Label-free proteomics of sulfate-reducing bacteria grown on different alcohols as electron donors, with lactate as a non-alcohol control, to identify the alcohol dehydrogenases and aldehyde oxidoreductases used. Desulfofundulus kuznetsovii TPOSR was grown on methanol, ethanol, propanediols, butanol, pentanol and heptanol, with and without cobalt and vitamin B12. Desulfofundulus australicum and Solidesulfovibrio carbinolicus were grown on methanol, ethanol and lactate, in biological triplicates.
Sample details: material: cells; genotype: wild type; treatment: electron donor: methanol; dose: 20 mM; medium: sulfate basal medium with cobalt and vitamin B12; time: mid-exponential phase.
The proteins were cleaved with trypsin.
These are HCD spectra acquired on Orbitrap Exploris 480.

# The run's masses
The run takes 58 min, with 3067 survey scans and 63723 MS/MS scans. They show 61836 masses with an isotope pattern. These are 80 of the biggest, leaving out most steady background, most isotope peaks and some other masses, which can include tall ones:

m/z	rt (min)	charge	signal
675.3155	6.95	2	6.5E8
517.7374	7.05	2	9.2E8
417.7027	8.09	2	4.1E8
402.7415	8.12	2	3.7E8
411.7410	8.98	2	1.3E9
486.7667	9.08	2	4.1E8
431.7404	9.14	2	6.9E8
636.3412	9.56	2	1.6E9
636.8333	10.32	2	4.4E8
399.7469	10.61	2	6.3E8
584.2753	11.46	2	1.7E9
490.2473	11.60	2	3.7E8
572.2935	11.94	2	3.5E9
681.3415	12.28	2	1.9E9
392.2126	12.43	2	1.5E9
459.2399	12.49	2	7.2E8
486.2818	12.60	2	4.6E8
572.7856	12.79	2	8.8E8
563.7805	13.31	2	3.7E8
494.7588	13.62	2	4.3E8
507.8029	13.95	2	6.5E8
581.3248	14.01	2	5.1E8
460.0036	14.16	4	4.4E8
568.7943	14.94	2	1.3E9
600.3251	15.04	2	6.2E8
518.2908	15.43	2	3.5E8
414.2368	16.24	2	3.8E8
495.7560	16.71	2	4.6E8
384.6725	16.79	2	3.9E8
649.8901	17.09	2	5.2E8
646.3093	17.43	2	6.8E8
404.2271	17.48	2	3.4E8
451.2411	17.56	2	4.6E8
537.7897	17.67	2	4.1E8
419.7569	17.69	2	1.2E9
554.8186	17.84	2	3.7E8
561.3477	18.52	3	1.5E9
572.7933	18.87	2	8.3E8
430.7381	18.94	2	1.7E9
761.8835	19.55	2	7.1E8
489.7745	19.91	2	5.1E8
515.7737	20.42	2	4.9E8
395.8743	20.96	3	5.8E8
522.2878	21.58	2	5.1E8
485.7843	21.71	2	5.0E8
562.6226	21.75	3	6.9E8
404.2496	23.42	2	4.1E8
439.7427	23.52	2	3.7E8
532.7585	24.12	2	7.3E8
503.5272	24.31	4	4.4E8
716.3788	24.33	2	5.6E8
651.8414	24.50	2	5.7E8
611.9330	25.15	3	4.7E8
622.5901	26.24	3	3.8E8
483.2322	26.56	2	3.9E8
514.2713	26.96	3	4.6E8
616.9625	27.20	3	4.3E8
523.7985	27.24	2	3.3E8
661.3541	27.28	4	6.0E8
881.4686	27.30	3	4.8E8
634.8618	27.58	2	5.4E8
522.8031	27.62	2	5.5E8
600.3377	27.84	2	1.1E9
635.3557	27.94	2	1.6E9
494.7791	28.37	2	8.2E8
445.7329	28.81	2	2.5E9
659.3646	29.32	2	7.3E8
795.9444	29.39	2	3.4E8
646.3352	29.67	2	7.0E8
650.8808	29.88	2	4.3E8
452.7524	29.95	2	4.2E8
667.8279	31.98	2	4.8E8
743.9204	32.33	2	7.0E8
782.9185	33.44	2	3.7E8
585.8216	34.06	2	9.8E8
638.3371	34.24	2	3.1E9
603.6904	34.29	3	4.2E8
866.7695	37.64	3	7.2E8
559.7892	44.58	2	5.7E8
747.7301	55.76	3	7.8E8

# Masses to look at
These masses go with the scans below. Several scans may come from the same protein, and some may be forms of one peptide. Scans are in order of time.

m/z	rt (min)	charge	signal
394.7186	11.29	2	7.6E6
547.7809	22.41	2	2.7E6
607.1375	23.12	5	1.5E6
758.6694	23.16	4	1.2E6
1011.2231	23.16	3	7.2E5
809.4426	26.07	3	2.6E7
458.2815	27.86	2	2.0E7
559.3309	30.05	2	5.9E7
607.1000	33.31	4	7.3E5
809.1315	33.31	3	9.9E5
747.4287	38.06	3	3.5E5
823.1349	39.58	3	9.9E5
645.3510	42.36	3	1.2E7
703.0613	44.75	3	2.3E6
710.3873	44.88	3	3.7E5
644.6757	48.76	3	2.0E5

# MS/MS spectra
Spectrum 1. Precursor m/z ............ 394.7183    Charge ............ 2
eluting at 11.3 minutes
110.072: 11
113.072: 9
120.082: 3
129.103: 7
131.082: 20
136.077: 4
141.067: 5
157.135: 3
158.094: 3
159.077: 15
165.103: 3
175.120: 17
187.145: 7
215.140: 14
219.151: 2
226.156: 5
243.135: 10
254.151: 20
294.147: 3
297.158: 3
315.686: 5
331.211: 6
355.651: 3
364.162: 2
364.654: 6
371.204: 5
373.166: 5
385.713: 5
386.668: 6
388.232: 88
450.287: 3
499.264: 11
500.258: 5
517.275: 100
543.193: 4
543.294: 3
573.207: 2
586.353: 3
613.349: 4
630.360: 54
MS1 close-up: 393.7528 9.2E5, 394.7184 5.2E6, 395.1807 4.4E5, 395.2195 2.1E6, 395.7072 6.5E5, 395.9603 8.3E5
Marked peaks:
  175.12 y1
  331.21 y3
  388.23 y4
  517.28 y5
  630.36 y6
  315.69 y6 2+
  159.08 b2
  158.09 y1-NH3
  371.20 y4-NH3
  499.26 y5-H2O
  141.07 b2-H2O
  254.15 b3-H2O
  131.08 a2
  385.71 prec-H2O 2+
  187.15 internal TL-CO
  215.14 internal TL
  243.14 internal LE
Candidates, best first:
1. GTLEGGVR (near certain)
Protein: Indolepyruvate oxidoreductase subunit IorA (iorA, A0A4P6HRN3, Solidesulfovibrio carbinolicus)

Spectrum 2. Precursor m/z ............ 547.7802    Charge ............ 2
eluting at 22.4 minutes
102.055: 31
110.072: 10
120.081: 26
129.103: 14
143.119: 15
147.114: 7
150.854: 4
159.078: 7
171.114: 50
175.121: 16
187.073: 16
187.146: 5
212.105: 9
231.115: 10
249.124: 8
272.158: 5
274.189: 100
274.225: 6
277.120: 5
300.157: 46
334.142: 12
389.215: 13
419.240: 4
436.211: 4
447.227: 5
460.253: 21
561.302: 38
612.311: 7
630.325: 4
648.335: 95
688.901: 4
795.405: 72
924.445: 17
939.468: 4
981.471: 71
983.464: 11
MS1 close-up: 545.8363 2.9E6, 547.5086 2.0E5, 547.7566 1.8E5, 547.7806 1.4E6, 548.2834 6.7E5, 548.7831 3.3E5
Marked peaks:
  175.12 y1
  274.19 y2
  389.22 y3
  460.25 y4
  561.30 y5
  648.34 y6
  795.41 y7
  924.45 y8
  981.47 y9
  171.11 b2
  300.16 b3
  447.23 b4
  630.33 y6-H2O
  143.12 a2
  159.08 internal GE-CO
  187.07 internal GE
  249.12 internal EF-CO
  277.12 internal EF
  334.14 internal GEF
  102.06 immonium E
  120.08 immonium F
Candidates, best first:
1. LGEFSTAN[Deamidated]VR (near certain)
Protein: Indolepyruvate oxidoreductase subunit IorA (iorA, A0A4P6HRN3, Solidesulfovibrio carbinolicus)

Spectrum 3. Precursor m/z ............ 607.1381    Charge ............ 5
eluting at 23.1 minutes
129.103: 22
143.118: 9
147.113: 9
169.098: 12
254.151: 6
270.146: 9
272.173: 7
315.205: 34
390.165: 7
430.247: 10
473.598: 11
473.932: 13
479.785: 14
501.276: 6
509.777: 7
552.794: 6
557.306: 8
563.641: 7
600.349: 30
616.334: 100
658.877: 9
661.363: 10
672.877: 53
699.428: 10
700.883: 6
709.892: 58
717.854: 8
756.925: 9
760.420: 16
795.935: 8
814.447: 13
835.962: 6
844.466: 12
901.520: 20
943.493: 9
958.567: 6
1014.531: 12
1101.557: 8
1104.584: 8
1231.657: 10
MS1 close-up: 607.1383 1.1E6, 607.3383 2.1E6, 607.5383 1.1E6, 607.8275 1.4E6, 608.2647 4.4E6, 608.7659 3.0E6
Marked peaks:
  147.11 y1
  315.21 y3
  901.52 y8
  661.36 y11 2+
  709.89 y12 2+
  473.60 y12 3+
  795.94 y14 2+
  844.47 y15 2+
  760.42 b7
  430.25 b8 2+
  958.57 b9
  479.79 b9 2+
  1231.66 b12
  616.33 b12 2+
  672.88 b13 2+
  756.93 b15 2+
  129.10 y1-H2O
  700.88 y12-H2O 2+
  169.10 internal PA
  254.15 internal GPV
  270.15 internal PAT
  390.17 internal PYE
  473.93 y12 3+ isotope
Candidates, best first:
1. VNHVRGPVVTGDLPATPYEKPFVKDPAK (very likely)
Protein: Indolepyruvate oxidoreductase subunit IorA (iorA, A0A4P6HRN3, Solidesulfovibrio carbinolicus)

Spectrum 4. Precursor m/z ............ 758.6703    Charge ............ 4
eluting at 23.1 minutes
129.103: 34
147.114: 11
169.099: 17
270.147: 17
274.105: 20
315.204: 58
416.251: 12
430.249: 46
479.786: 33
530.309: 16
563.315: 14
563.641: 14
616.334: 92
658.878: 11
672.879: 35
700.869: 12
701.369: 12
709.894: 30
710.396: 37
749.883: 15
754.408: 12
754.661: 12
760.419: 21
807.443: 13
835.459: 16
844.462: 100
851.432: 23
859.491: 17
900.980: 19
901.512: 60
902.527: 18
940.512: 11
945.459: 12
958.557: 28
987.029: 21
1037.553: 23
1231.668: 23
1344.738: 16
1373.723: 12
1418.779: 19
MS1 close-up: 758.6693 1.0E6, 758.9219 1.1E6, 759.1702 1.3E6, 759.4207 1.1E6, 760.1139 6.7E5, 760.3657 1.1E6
Same neutral mass as scan 3, in a different charge state and at about the same time. Recurring here: that scan's b12, b12 2+, b13 2+, y1, y3, y8, y12 2+ and y15 2+.
Marked peaks:
  147.11 y1
  315.20 y3
  901.51 y8
  1418.78 y12
  709.89 y12 2+
  844.46 y15 2+
  563.32 y15 3+
  987.03 y18 2+
  1037.55 y19 2+
  760.42 b7
  859.49 b8
  430.25 b8 2+
  958.56 b9
  479.79 b9 2+
  530.31 b10 2+
  1231.67 b12
  616.33 b12 2+
  1344.74 b13
  672.88 b13 2+
  807.44 b16 2+
  129.10 y1-H2O
  701.37 y12-NH3 2+
  835.46 y15-H2O 2+
  754.41 prec-NH3 4+
  169.10 internal PA
  270.15 internal PAT
  274.11 internal TGD
  710.40 y12 2+ isotope
  754.66 prec-NH3 4+ isotope
Candidates, best first:
1. VNHVRGPVVTGDLPATPYEKPFVKDPAK (very likely)
Protein: Indolepyruvate oxidoreductase subunit IorA (iorA, A0A4P6HRN3, Solidesulfovibrio carbinolicus)

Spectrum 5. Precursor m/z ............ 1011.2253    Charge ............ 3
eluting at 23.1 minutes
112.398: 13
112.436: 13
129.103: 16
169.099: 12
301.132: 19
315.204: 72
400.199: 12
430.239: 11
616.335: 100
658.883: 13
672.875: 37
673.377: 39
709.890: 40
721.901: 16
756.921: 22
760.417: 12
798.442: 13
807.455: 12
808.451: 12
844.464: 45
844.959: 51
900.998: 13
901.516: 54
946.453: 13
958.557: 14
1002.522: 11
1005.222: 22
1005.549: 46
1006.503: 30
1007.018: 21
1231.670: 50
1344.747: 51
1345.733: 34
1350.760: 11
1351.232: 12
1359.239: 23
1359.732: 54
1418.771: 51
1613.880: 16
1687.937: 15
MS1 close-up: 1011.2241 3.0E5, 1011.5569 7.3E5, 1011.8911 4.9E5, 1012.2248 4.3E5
Same neutral mass as scan 3, in a different charge state and at about the same time. Recurring here: scan 3's b12, b12 2+, b13 2+, b15 2+, y3, y8, y12 2+ and y15 2+.
Marked peaks:
  315.20 y3
  901.52 y8
  1418.77 y12
  709.89 y12 2+
  1687.94 y15
  844.46 y15 2+
  901.00 y16 2+
  760.42 b7
  958.56 b9
  1231.67 b12
  616.34 b12 2+
  1344.75 b13
  672.88 b13 2+
  756.92 b15 2+
  1613.88 b16
  807.46 b16 2+
  1359.24 b25 2+
  129.10 y1-H2O
  798.44 b16-H2O 2+
  1005.22 prec-H2O 3+
  1005.55 prec-NH3 3+
  169.10 internal PA
  673.38 b13 2+ isotope
  844.96 y15 2+ isotope
  1359.73 b25 2+ isotope
Candidates, best first:
1. VNHVRGPVVTGDLPATPYEKPFVKDPAK (very likely)
Protein: Indolepyruvate oxidoreductase subunit IorA (iorA, A0A4P6HRN3, Solidesulfovibrio carbinolicus)

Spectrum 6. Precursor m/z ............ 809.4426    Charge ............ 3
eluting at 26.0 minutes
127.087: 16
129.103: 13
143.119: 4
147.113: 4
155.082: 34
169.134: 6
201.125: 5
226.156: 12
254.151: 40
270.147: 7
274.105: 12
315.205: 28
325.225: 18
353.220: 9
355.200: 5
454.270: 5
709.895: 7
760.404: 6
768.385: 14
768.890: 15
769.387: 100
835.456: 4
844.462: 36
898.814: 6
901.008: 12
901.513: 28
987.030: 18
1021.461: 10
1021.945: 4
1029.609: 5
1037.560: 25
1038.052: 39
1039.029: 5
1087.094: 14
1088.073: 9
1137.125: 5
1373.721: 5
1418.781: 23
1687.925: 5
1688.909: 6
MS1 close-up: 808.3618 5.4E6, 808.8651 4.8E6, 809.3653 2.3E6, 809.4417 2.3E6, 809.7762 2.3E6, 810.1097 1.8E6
Relative to scan 4, this peptide measures about 605.35 Da lighter. Recurring here: that scan's y1, y3, y8, y12, y12 2+, y15 2+, y18 2+ and y19 2+. Shifted by that mass: scan 4's b8 to 254.15 (b3 here), b9 to 353.22 (b4 here).
Marked peaks:
  147.11 y1
  315.21 y3
  901.51 y8
  1029.61 y9
  1418.78 y12
  709.90 y12 2+
  760.40 y13 2+
  1687.93 y15
  844.46 y15 2+
  901.01 y16 2+
  987.03 y18 2+
  1037.56 y19 2+
  1087.09 y20 2+
  155.08 b2
  254.15 b3
  353.22 b4
  454.27 b5
  129.10 y1-H2O
  201.13 y2-NH3
  835.46 y15-H2O 2+
  127.09 a2
  226.16 a3
  325.23 a4
  270.15 internal PAT
  274.11 internal TGD
  355.20 internal EKP
Candidates, best first:
1. GPVVTGDLPATPYEKPFVKDPAK (near certain)
Protein: Indolepyruvate oxidoreductase subunit IorA (iorA, A0A4P6HRN3, Solidesulfovibrio carbinolicus)

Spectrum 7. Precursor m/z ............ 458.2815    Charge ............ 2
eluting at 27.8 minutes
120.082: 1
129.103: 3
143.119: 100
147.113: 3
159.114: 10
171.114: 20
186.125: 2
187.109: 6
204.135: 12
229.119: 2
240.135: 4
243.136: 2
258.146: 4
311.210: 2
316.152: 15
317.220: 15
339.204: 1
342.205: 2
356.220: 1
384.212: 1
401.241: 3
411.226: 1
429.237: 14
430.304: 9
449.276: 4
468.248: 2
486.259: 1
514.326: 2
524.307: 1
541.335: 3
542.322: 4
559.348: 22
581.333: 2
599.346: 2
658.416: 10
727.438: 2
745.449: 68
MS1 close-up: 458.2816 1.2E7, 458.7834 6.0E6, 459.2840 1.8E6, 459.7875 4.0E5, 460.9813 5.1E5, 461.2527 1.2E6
Marked peaks:
  147.11 y1
  204.14 y2
  317.22 y3
  430.30 y4
  559.35 y5
  658.42 y6
  745.45 y7
  171.11 b2
  258.15 b3
  486.26 b5
  599.35 b6
  129.10 y1-H2O
  186.13 y2-H2O
  187.11 y2-NH3
  541.34 y5-H2O
  542.32 y5-NH3
  727.44 y7-H2O
  240.14 b3-H2O
  339.20 b4-H2O
  468.25 b5-H2O
  581.33 b6-H2O
  143.12 a2
  449.28 prec-H2O 2+
  229.12 internal VE
  243.14 internal EI
  316.15 internal SVE
  342.21 internal VEI
  356.22 internal EIL
  429.24 internal ISVE
Candidates, best first:
1. GISVEILGK (near certain)
Protein: Indolepyruvate oxidoreductase subunit IorA (iorA, A0A4P6HRN3, Solidesulfovibrio carbinolicus)

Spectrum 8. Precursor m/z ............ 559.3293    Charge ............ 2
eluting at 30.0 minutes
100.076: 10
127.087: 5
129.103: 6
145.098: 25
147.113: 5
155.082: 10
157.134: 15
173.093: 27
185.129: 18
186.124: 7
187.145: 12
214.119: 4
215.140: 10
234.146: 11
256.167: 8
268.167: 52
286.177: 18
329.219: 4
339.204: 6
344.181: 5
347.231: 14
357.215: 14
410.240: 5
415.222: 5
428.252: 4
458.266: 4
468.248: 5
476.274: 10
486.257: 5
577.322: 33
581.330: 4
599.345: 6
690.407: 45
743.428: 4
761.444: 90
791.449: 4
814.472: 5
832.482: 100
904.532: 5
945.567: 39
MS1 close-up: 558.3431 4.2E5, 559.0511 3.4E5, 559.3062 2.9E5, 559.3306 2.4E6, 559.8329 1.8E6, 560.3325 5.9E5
Marked peaks:
  147.11 y1
  234.15 y2
  347.23 y3
  476.27 y4
  577.32 y5
  690.41 y6
  761.44 y7
  832.48 y8
  945.57 y9
  173.09 b2
  286.18 b3
  357.22 b4
  428.25 b5
  129.10 y1-H2O
  329.22 y3-H2O
  458.27 y4-H2O
  743.43 y7-H2O
  814.47 y8-H2O
  155.08 b2-H2O
  268.17 b3-H2O
  339.20 b4-H2O
  410.24 b5-H2O
  145.10 a2
  157.13 internal LA-CO
  185.13 internal LA
  187.15 internal TL-CO
  215.14 internal TL
  256.17 internal LAA
  344.18 internal LTE
  415.22 internal ALTE
Candidates, best first:
1. ATLAALTELSK (near certain)
Protein: Indolepyruvate oxidoreductase subunit IorA (iorA, A0A4P6HRN3, Solidesulfovibrio carbinolicus)

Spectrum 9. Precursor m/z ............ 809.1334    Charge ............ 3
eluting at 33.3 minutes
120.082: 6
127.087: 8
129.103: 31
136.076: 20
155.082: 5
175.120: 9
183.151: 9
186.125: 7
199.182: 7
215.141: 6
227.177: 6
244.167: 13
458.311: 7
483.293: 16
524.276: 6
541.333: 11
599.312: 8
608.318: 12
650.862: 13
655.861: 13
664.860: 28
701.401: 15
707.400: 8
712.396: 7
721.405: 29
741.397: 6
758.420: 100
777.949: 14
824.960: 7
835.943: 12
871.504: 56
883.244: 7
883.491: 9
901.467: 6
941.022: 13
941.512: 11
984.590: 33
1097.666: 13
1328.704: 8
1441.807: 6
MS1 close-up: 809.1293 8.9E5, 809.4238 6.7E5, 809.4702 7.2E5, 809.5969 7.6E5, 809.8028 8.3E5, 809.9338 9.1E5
Marked peaks:
  175.12 y1
  458.31 y4
  701.40 y6
  758.42 y7
  871.50 y8
  984.59 y9
  1097.67 y10
  186.13 b2
  541.33 b5
  608.32 b12 2+
  1328.70 b13
  664.86 b13 2+
  1441.81 b14
  721.41 b14 2+
  777.95 b15 2+
  741.40 y7-NH3
  599.31 b12-H2O 2+
  655.86 b13-H2O 2+
  712.40 b14-H2O 2+
  199.18 internal LL-CO
  215.14 internal TL
  227.18 internal LL
Candidates, best first:
1. GKELLKSEGGDTLLLLGNEAIVR (very likely)
Protein: Indolepyruvate oxidoreductase subunit IorA (iorA, A0A4P6HRN3, Solidesulfovibrio carbinolicus)

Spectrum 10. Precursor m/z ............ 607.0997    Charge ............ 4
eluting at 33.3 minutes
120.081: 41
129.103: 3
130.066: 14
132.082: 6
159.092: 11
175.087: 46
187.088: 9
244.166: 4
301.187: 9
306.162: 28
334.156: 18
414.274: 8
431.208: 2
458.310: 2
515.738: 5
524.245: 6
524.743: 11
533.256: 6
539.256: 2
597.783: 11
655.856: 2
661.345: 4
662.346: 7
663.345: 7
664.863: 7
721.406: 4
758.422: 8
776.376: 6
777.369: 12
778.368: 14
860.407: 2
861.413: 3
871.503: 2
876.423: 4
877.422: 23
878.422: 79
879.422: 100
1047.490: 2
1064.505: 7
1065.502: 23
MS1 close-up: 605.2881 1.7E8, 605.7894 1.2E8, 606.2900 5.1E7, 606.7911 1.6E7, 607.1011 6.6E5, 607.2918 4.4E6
The same neutral mass as scan 9, at another charge and at about the same time. Shared peaks include scan 9's b13 2+, b14 2+, y4, y7 and y8.
Marked peaks:
  458.31 y4
  758.42 y7
  871.50 y8
  664.86 b13 2+
  721.41 b14 2+
  655.86 b13-H2O 2+
Candidates, best first:
1. GKELLKSEGGDTLLLLGNEAIVR (toss-up)
Protein: Indolepyruvate oxidoreductase subunit IorA (iorA, A0A4P6HRN3, Solidesulfovibrio carbinolicus), if the peptide is right

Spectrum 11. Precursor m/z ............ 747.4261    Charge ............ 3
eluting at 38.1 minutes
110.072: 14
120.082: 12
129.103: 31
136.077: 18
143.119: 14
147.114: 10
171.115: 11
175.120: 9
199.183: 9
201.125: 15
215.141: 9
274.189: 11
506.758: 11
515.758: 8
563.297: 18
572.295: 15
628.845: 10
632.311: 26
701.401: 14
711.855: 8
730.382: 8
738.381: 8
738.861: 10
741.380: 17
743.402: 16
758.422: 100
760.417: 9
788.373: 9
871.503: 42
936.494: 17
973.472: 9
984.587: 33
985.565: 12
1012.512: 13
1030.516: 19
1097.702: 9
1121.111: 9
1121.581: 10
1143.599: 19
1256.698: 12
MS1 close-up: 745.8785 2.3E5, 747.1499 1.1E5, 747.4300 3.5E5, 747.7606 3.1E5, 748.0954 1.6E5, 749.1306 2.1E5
Compared with scan 9, this peptide measures about 185.12 Da lighter. Recurring here: that scan's y1, y6, y7, y8 and y9. Moved by the same mass, divided by the ion's charge: that scan's b12 2+ to 515.76 (b10 2+ here), b13 to 1143.60 (b11 here), b13 2+ to 572.30 (b11 2+ here), b14 to 1256.70 (b12 here), b14 2+ to 628.85 (b12 2+ here).
Marked peaks:
  175.12 y1
  274.19 y2
  701.40 y6
  758.42 y7
  871.50 y8
  984.59 y9
  1030.52 b10
  515.76 b10 2+
  1143.60 b11
  572.30 b11 2+
  1256.70 b12
  628.85 b12 2+
  1012.51 b10-H2O
  506.76 b10-H2O 2+
  563.30 b11-H2O 2+
  215.14 a2
  143.12 internal LG-CO
  171.12 internal LG
Candidates, best first:
1. ELLKSEGGDTLLLLGNEAIVR (very likely)
Protein: Indolepyruvate oxidoreductase subunit IorA (iorA, A0A4P6HRN3, Solidesulfovibrio carbinolicus)

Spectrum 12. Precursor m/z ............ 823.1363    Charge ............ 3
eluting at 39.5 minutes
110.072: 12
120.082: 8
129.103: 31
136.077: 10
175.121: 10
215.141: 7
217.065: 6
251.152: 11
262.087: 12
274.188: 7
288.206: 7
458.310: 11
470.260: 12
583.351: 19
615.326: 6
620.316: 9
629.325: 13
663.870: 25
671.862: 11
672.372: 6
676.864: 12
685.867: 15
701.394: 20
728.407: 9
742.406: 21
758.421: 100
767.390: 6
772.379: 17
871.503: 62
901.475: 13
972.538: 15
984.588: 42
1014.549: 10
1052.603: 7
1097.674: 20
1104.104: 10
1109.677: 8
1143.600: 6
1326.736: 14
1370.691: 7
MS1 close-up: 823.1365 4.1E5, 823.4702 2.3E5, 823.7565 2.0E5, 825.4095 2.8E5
Against scan 9, this peptide measures about 42.01 Da heavier. The peaks in common include scan 9's y1, y4, y6, y7, y8, y9 and y10. Moved by the same mass, divided by the ion's charge: that scan's b5 to 583.35, b12 2+ to 629.33, b13 2+ to 685.87, b14 2+ to 742.41.
Marked peaks:
  175.12 y1
  274.19 y2
  458.31 y4
  701.39 y6
  758.42 y7
  871.50 y8
  984.59 y9
  1097.67 y10
  470.26 b4
  583.35 b5
  629.33 b12 2+
  685.87 b13 2+
  742.41 b14 2+
  620.32 b12-H2O 2+
  676.86 b13-H2O 2+
  215.14 internal TL
Candidates, best first:
1. [Acetyl]-GKELLKSEGGDTLLLLGNEAIVR (very likely)
2. GK[Acetyl]ELLKSEGGDTLLLLGNEAIVR (long shot)
Protein: Indolepyruvate oxidoreductase subunit IorA (iorA, A0A4P6HRN3, Solidesulfovibrio carbinolicus)

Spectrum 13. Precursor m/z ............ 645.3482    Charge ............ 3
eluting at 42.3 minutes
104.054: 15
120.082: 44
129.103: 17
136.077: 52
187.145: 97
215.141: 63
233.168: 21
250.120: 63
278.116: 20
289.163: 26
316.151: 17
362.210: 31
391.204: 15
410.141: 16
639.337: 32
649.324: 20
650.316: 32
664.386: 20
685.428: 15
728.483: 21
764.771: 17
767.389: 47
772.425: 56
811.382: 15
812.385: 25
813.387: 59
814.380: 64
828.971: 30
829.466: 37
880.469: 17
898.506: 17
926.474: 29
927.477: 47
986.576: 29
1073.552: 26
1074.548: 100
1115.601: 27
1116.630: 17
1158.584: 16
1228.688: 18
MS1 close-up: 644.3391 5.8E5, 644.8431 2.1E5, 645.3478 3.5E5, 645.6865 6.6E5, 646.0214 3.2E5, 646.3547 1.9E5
Marked peaks:
  728.48 y7
  986.58 y9
  1115.60 y10
  1228.69 y11
  664.39 y12 2+
  772.43 y14 2+
  828.97 y15 2+
  278.12 b2
  391.20 b3
  880.47 b16 2+
  250.12 a2
  639.34 prec-H2O 3+
  316.15 internal TDV
  136.08 immonium Y
  829.47 y15 2+ isotope
Candidates, best first:
1. NYLTDVLEEEGLVGKVR (near certain)
Protein: Indolepyruvate oxidoreductase subunit IorA (iorA, A0A4P6HRN3, Solidesulfovibrio carbinolicus)

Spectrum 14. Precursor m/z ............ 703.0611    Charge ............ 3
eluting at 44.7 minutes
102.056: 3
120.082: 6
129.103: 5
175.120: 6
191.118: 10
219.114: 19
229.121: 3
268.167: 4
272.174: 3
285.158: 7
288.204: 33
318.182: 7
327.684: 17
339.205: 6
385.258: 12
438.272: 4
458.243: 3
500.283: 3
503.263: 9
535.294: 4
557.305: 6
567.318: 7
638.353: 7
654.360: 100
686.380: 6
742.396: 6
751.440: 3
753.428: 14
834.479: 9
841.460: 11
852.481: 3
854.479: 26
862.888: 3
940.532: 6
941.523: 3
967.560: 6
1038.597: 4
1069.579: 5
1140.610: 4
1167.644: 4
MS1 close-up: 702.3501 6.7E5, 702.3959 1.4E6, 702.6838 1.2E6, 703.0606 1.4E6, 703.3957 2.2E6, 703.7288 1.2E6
Marked peaks:
  175.12 y1
  272.17 y2
  385.26 y3
  500.28 y4
  557.31 y5
  654.36 y6
  327.68 y6 2+
  753.43 y7
  854.48 y8
  967.56 y9
  1038.60 y10
  1167.64 y11
  219.11 b2
  318.18 b3
  503.26 b5
  742.40 b8
  841.46 b9
  940.53 b10
  1069.58 b11
  1140.61 b12
  191.12 a2
  229.12 internal VE
  285.16 internal VGQ
  339.21 internal PAAV
  438.27 internal PAAVV
  567.32 internal PAAVVE
  102.06 immonium E
  120.08 immonium F
Candidates, best first:
1. AFVGQPAAVVEALTVPGDLPR (near certain)
Protein: Indolepyruvate oxidoreductase subunit IorA (iorA, A0A4P6HRN3, Solidesulfovibrio carbinolicus)

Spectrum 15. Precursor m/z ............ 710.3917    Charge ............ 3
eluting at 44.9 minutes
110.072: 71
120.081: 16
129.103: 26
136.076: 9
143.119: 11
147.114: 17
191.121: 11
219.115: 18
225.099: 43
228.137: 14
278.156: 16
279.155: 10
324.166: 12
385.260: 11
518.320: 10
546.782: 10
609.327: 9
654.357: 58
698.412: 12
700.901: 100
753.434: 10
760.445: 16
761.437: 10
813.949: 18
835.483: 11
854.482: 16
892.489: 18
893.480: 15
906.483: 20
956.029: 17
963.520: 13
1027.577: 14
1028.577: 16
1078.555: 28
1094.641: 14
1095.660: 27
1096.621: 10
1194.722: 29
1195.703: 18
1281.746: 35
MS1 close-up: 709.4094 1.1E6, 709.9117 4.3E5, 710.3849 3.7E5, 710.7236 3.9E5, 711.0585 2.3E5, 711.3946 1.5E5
Marked peaks:
  385.26 y3
  279.16 y5 2+
  654.36 y6
  753.43 y7
  854.48 y8
  813.95 y16 2+
  906.48 y18 2+
  956.03 y19 2+
  219.12 b2
  191.12 a2
  120.08 immonium F
Candidates, best first:
1. AFVGQPAAVVEALTVPGDLPR + a sodium ion in place of a proton (+21.982 Da) (site open) (toss-up)
Protein: Indolepyruvate oxidoreductase subunit IorA (iorA, A0A4P6HRN3, Solidesulfovibrio carbinolicus), if the peptide is right

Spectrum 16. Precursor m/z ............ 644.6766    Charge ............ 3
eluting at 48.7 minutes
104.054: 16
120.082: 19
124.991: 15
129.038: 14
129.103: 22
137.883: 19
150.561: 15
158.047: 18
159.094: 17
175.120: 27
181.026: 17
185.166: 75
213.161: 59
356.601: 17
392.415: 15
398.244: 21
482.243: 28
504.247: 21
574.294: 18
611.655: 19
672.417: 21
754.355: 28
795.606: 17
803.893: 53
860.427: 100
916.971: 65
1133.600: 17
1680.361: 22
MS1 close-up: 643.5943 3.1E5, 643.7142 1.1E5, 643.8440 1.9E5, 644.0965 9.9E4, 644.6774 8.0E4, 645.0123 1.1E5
Marked peaks:
  175.12 y1
  504.25 y8 2+
  754.36 y12 2+
  803.89 y13 2+
  860.43 y14 2+
  916.97 y15 2+
  611.66 y15 3+
  213.16 b2
  185.17 a2
Candidates, best first:
1. VLIVEELEPVLENEIR with a calcium ion in place of two protons (+37.947 Da); the site is not settled (toss-up)
Protein: Indolepyruvate oxidoreductase subunit IorA (iorA, A0A4P6HRN3, Solidesulfovibrio carbinolicus), if the peptide is right

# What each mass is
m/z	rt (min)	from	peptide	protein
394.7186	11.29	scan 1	GTLEGGVR	iorA
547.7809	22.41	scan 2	LGEFSTAN[Deamidated]VR	iorA
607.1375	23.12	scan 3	VNHVRGPVVTGDLPATPYEKPFVKDPAK	iorA
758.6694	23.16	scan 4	VNHVRGPVVTGDLPATPYEKPFVKDPAK	iorA
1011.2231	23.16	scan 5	VNHVRGPVVTGDLPATPYEKPFVKDPAK	iorA
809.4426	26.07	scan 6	GPVVTGDLPATPYEKPFVKDPAK	iorA
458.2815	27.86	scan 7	GISVEILGK	iorA
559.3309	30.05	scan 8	ATLAALTELSK	iorA
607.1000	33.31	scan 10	GKELLKSEGGDTLLLLGNEAIVR (uncertain)	iorA, if the peptide is right
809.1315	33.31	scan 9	GKELLKSEGGDTLLLLGNEAIVR	iorA
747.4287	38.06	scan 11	ELLKSEGGDTLLLLGNEAIVR	iorA
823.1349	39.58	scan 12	[Acetyl]-GKELLKSEGGDTLLLLGNEAIVR (site uncertain)	iorA
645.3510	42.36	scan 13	NYLTDVLEEEGLVGKVR	iorA
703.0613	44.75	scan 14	AFVGQPAAVVEALTVPGDLPR	iorA
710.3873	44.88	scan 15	AFVGQPAAVVEALTVPGDLPR + a sodium ion in place of a proton (+21.982 Da) (site open) (only a guess)	iorA, if the peptide is right
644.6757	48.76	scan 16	VLIVEELEPVLENEIR and a calcium ion in place of two protons (+37.947 Da), position not fixed by the fragments (only a guess)	iorA, if the peptide is right

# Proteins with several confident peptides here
- Scans 1, 2, 3, 4, 5, 6, 7, 8, 9, 11, 12, 13 and 14: 10 peptides of Indolepyruvate oxidoreductase subunit IorA (iorA, A0A4P6HRN3, Solidesulfovibrio carbinolicus). These scans cover residues 2-32, 176-203, 253-269, 316-324, 331-340, 345-365 and 518-528 of its 613 residues. Scans 10, 15 and 16 may belong here too.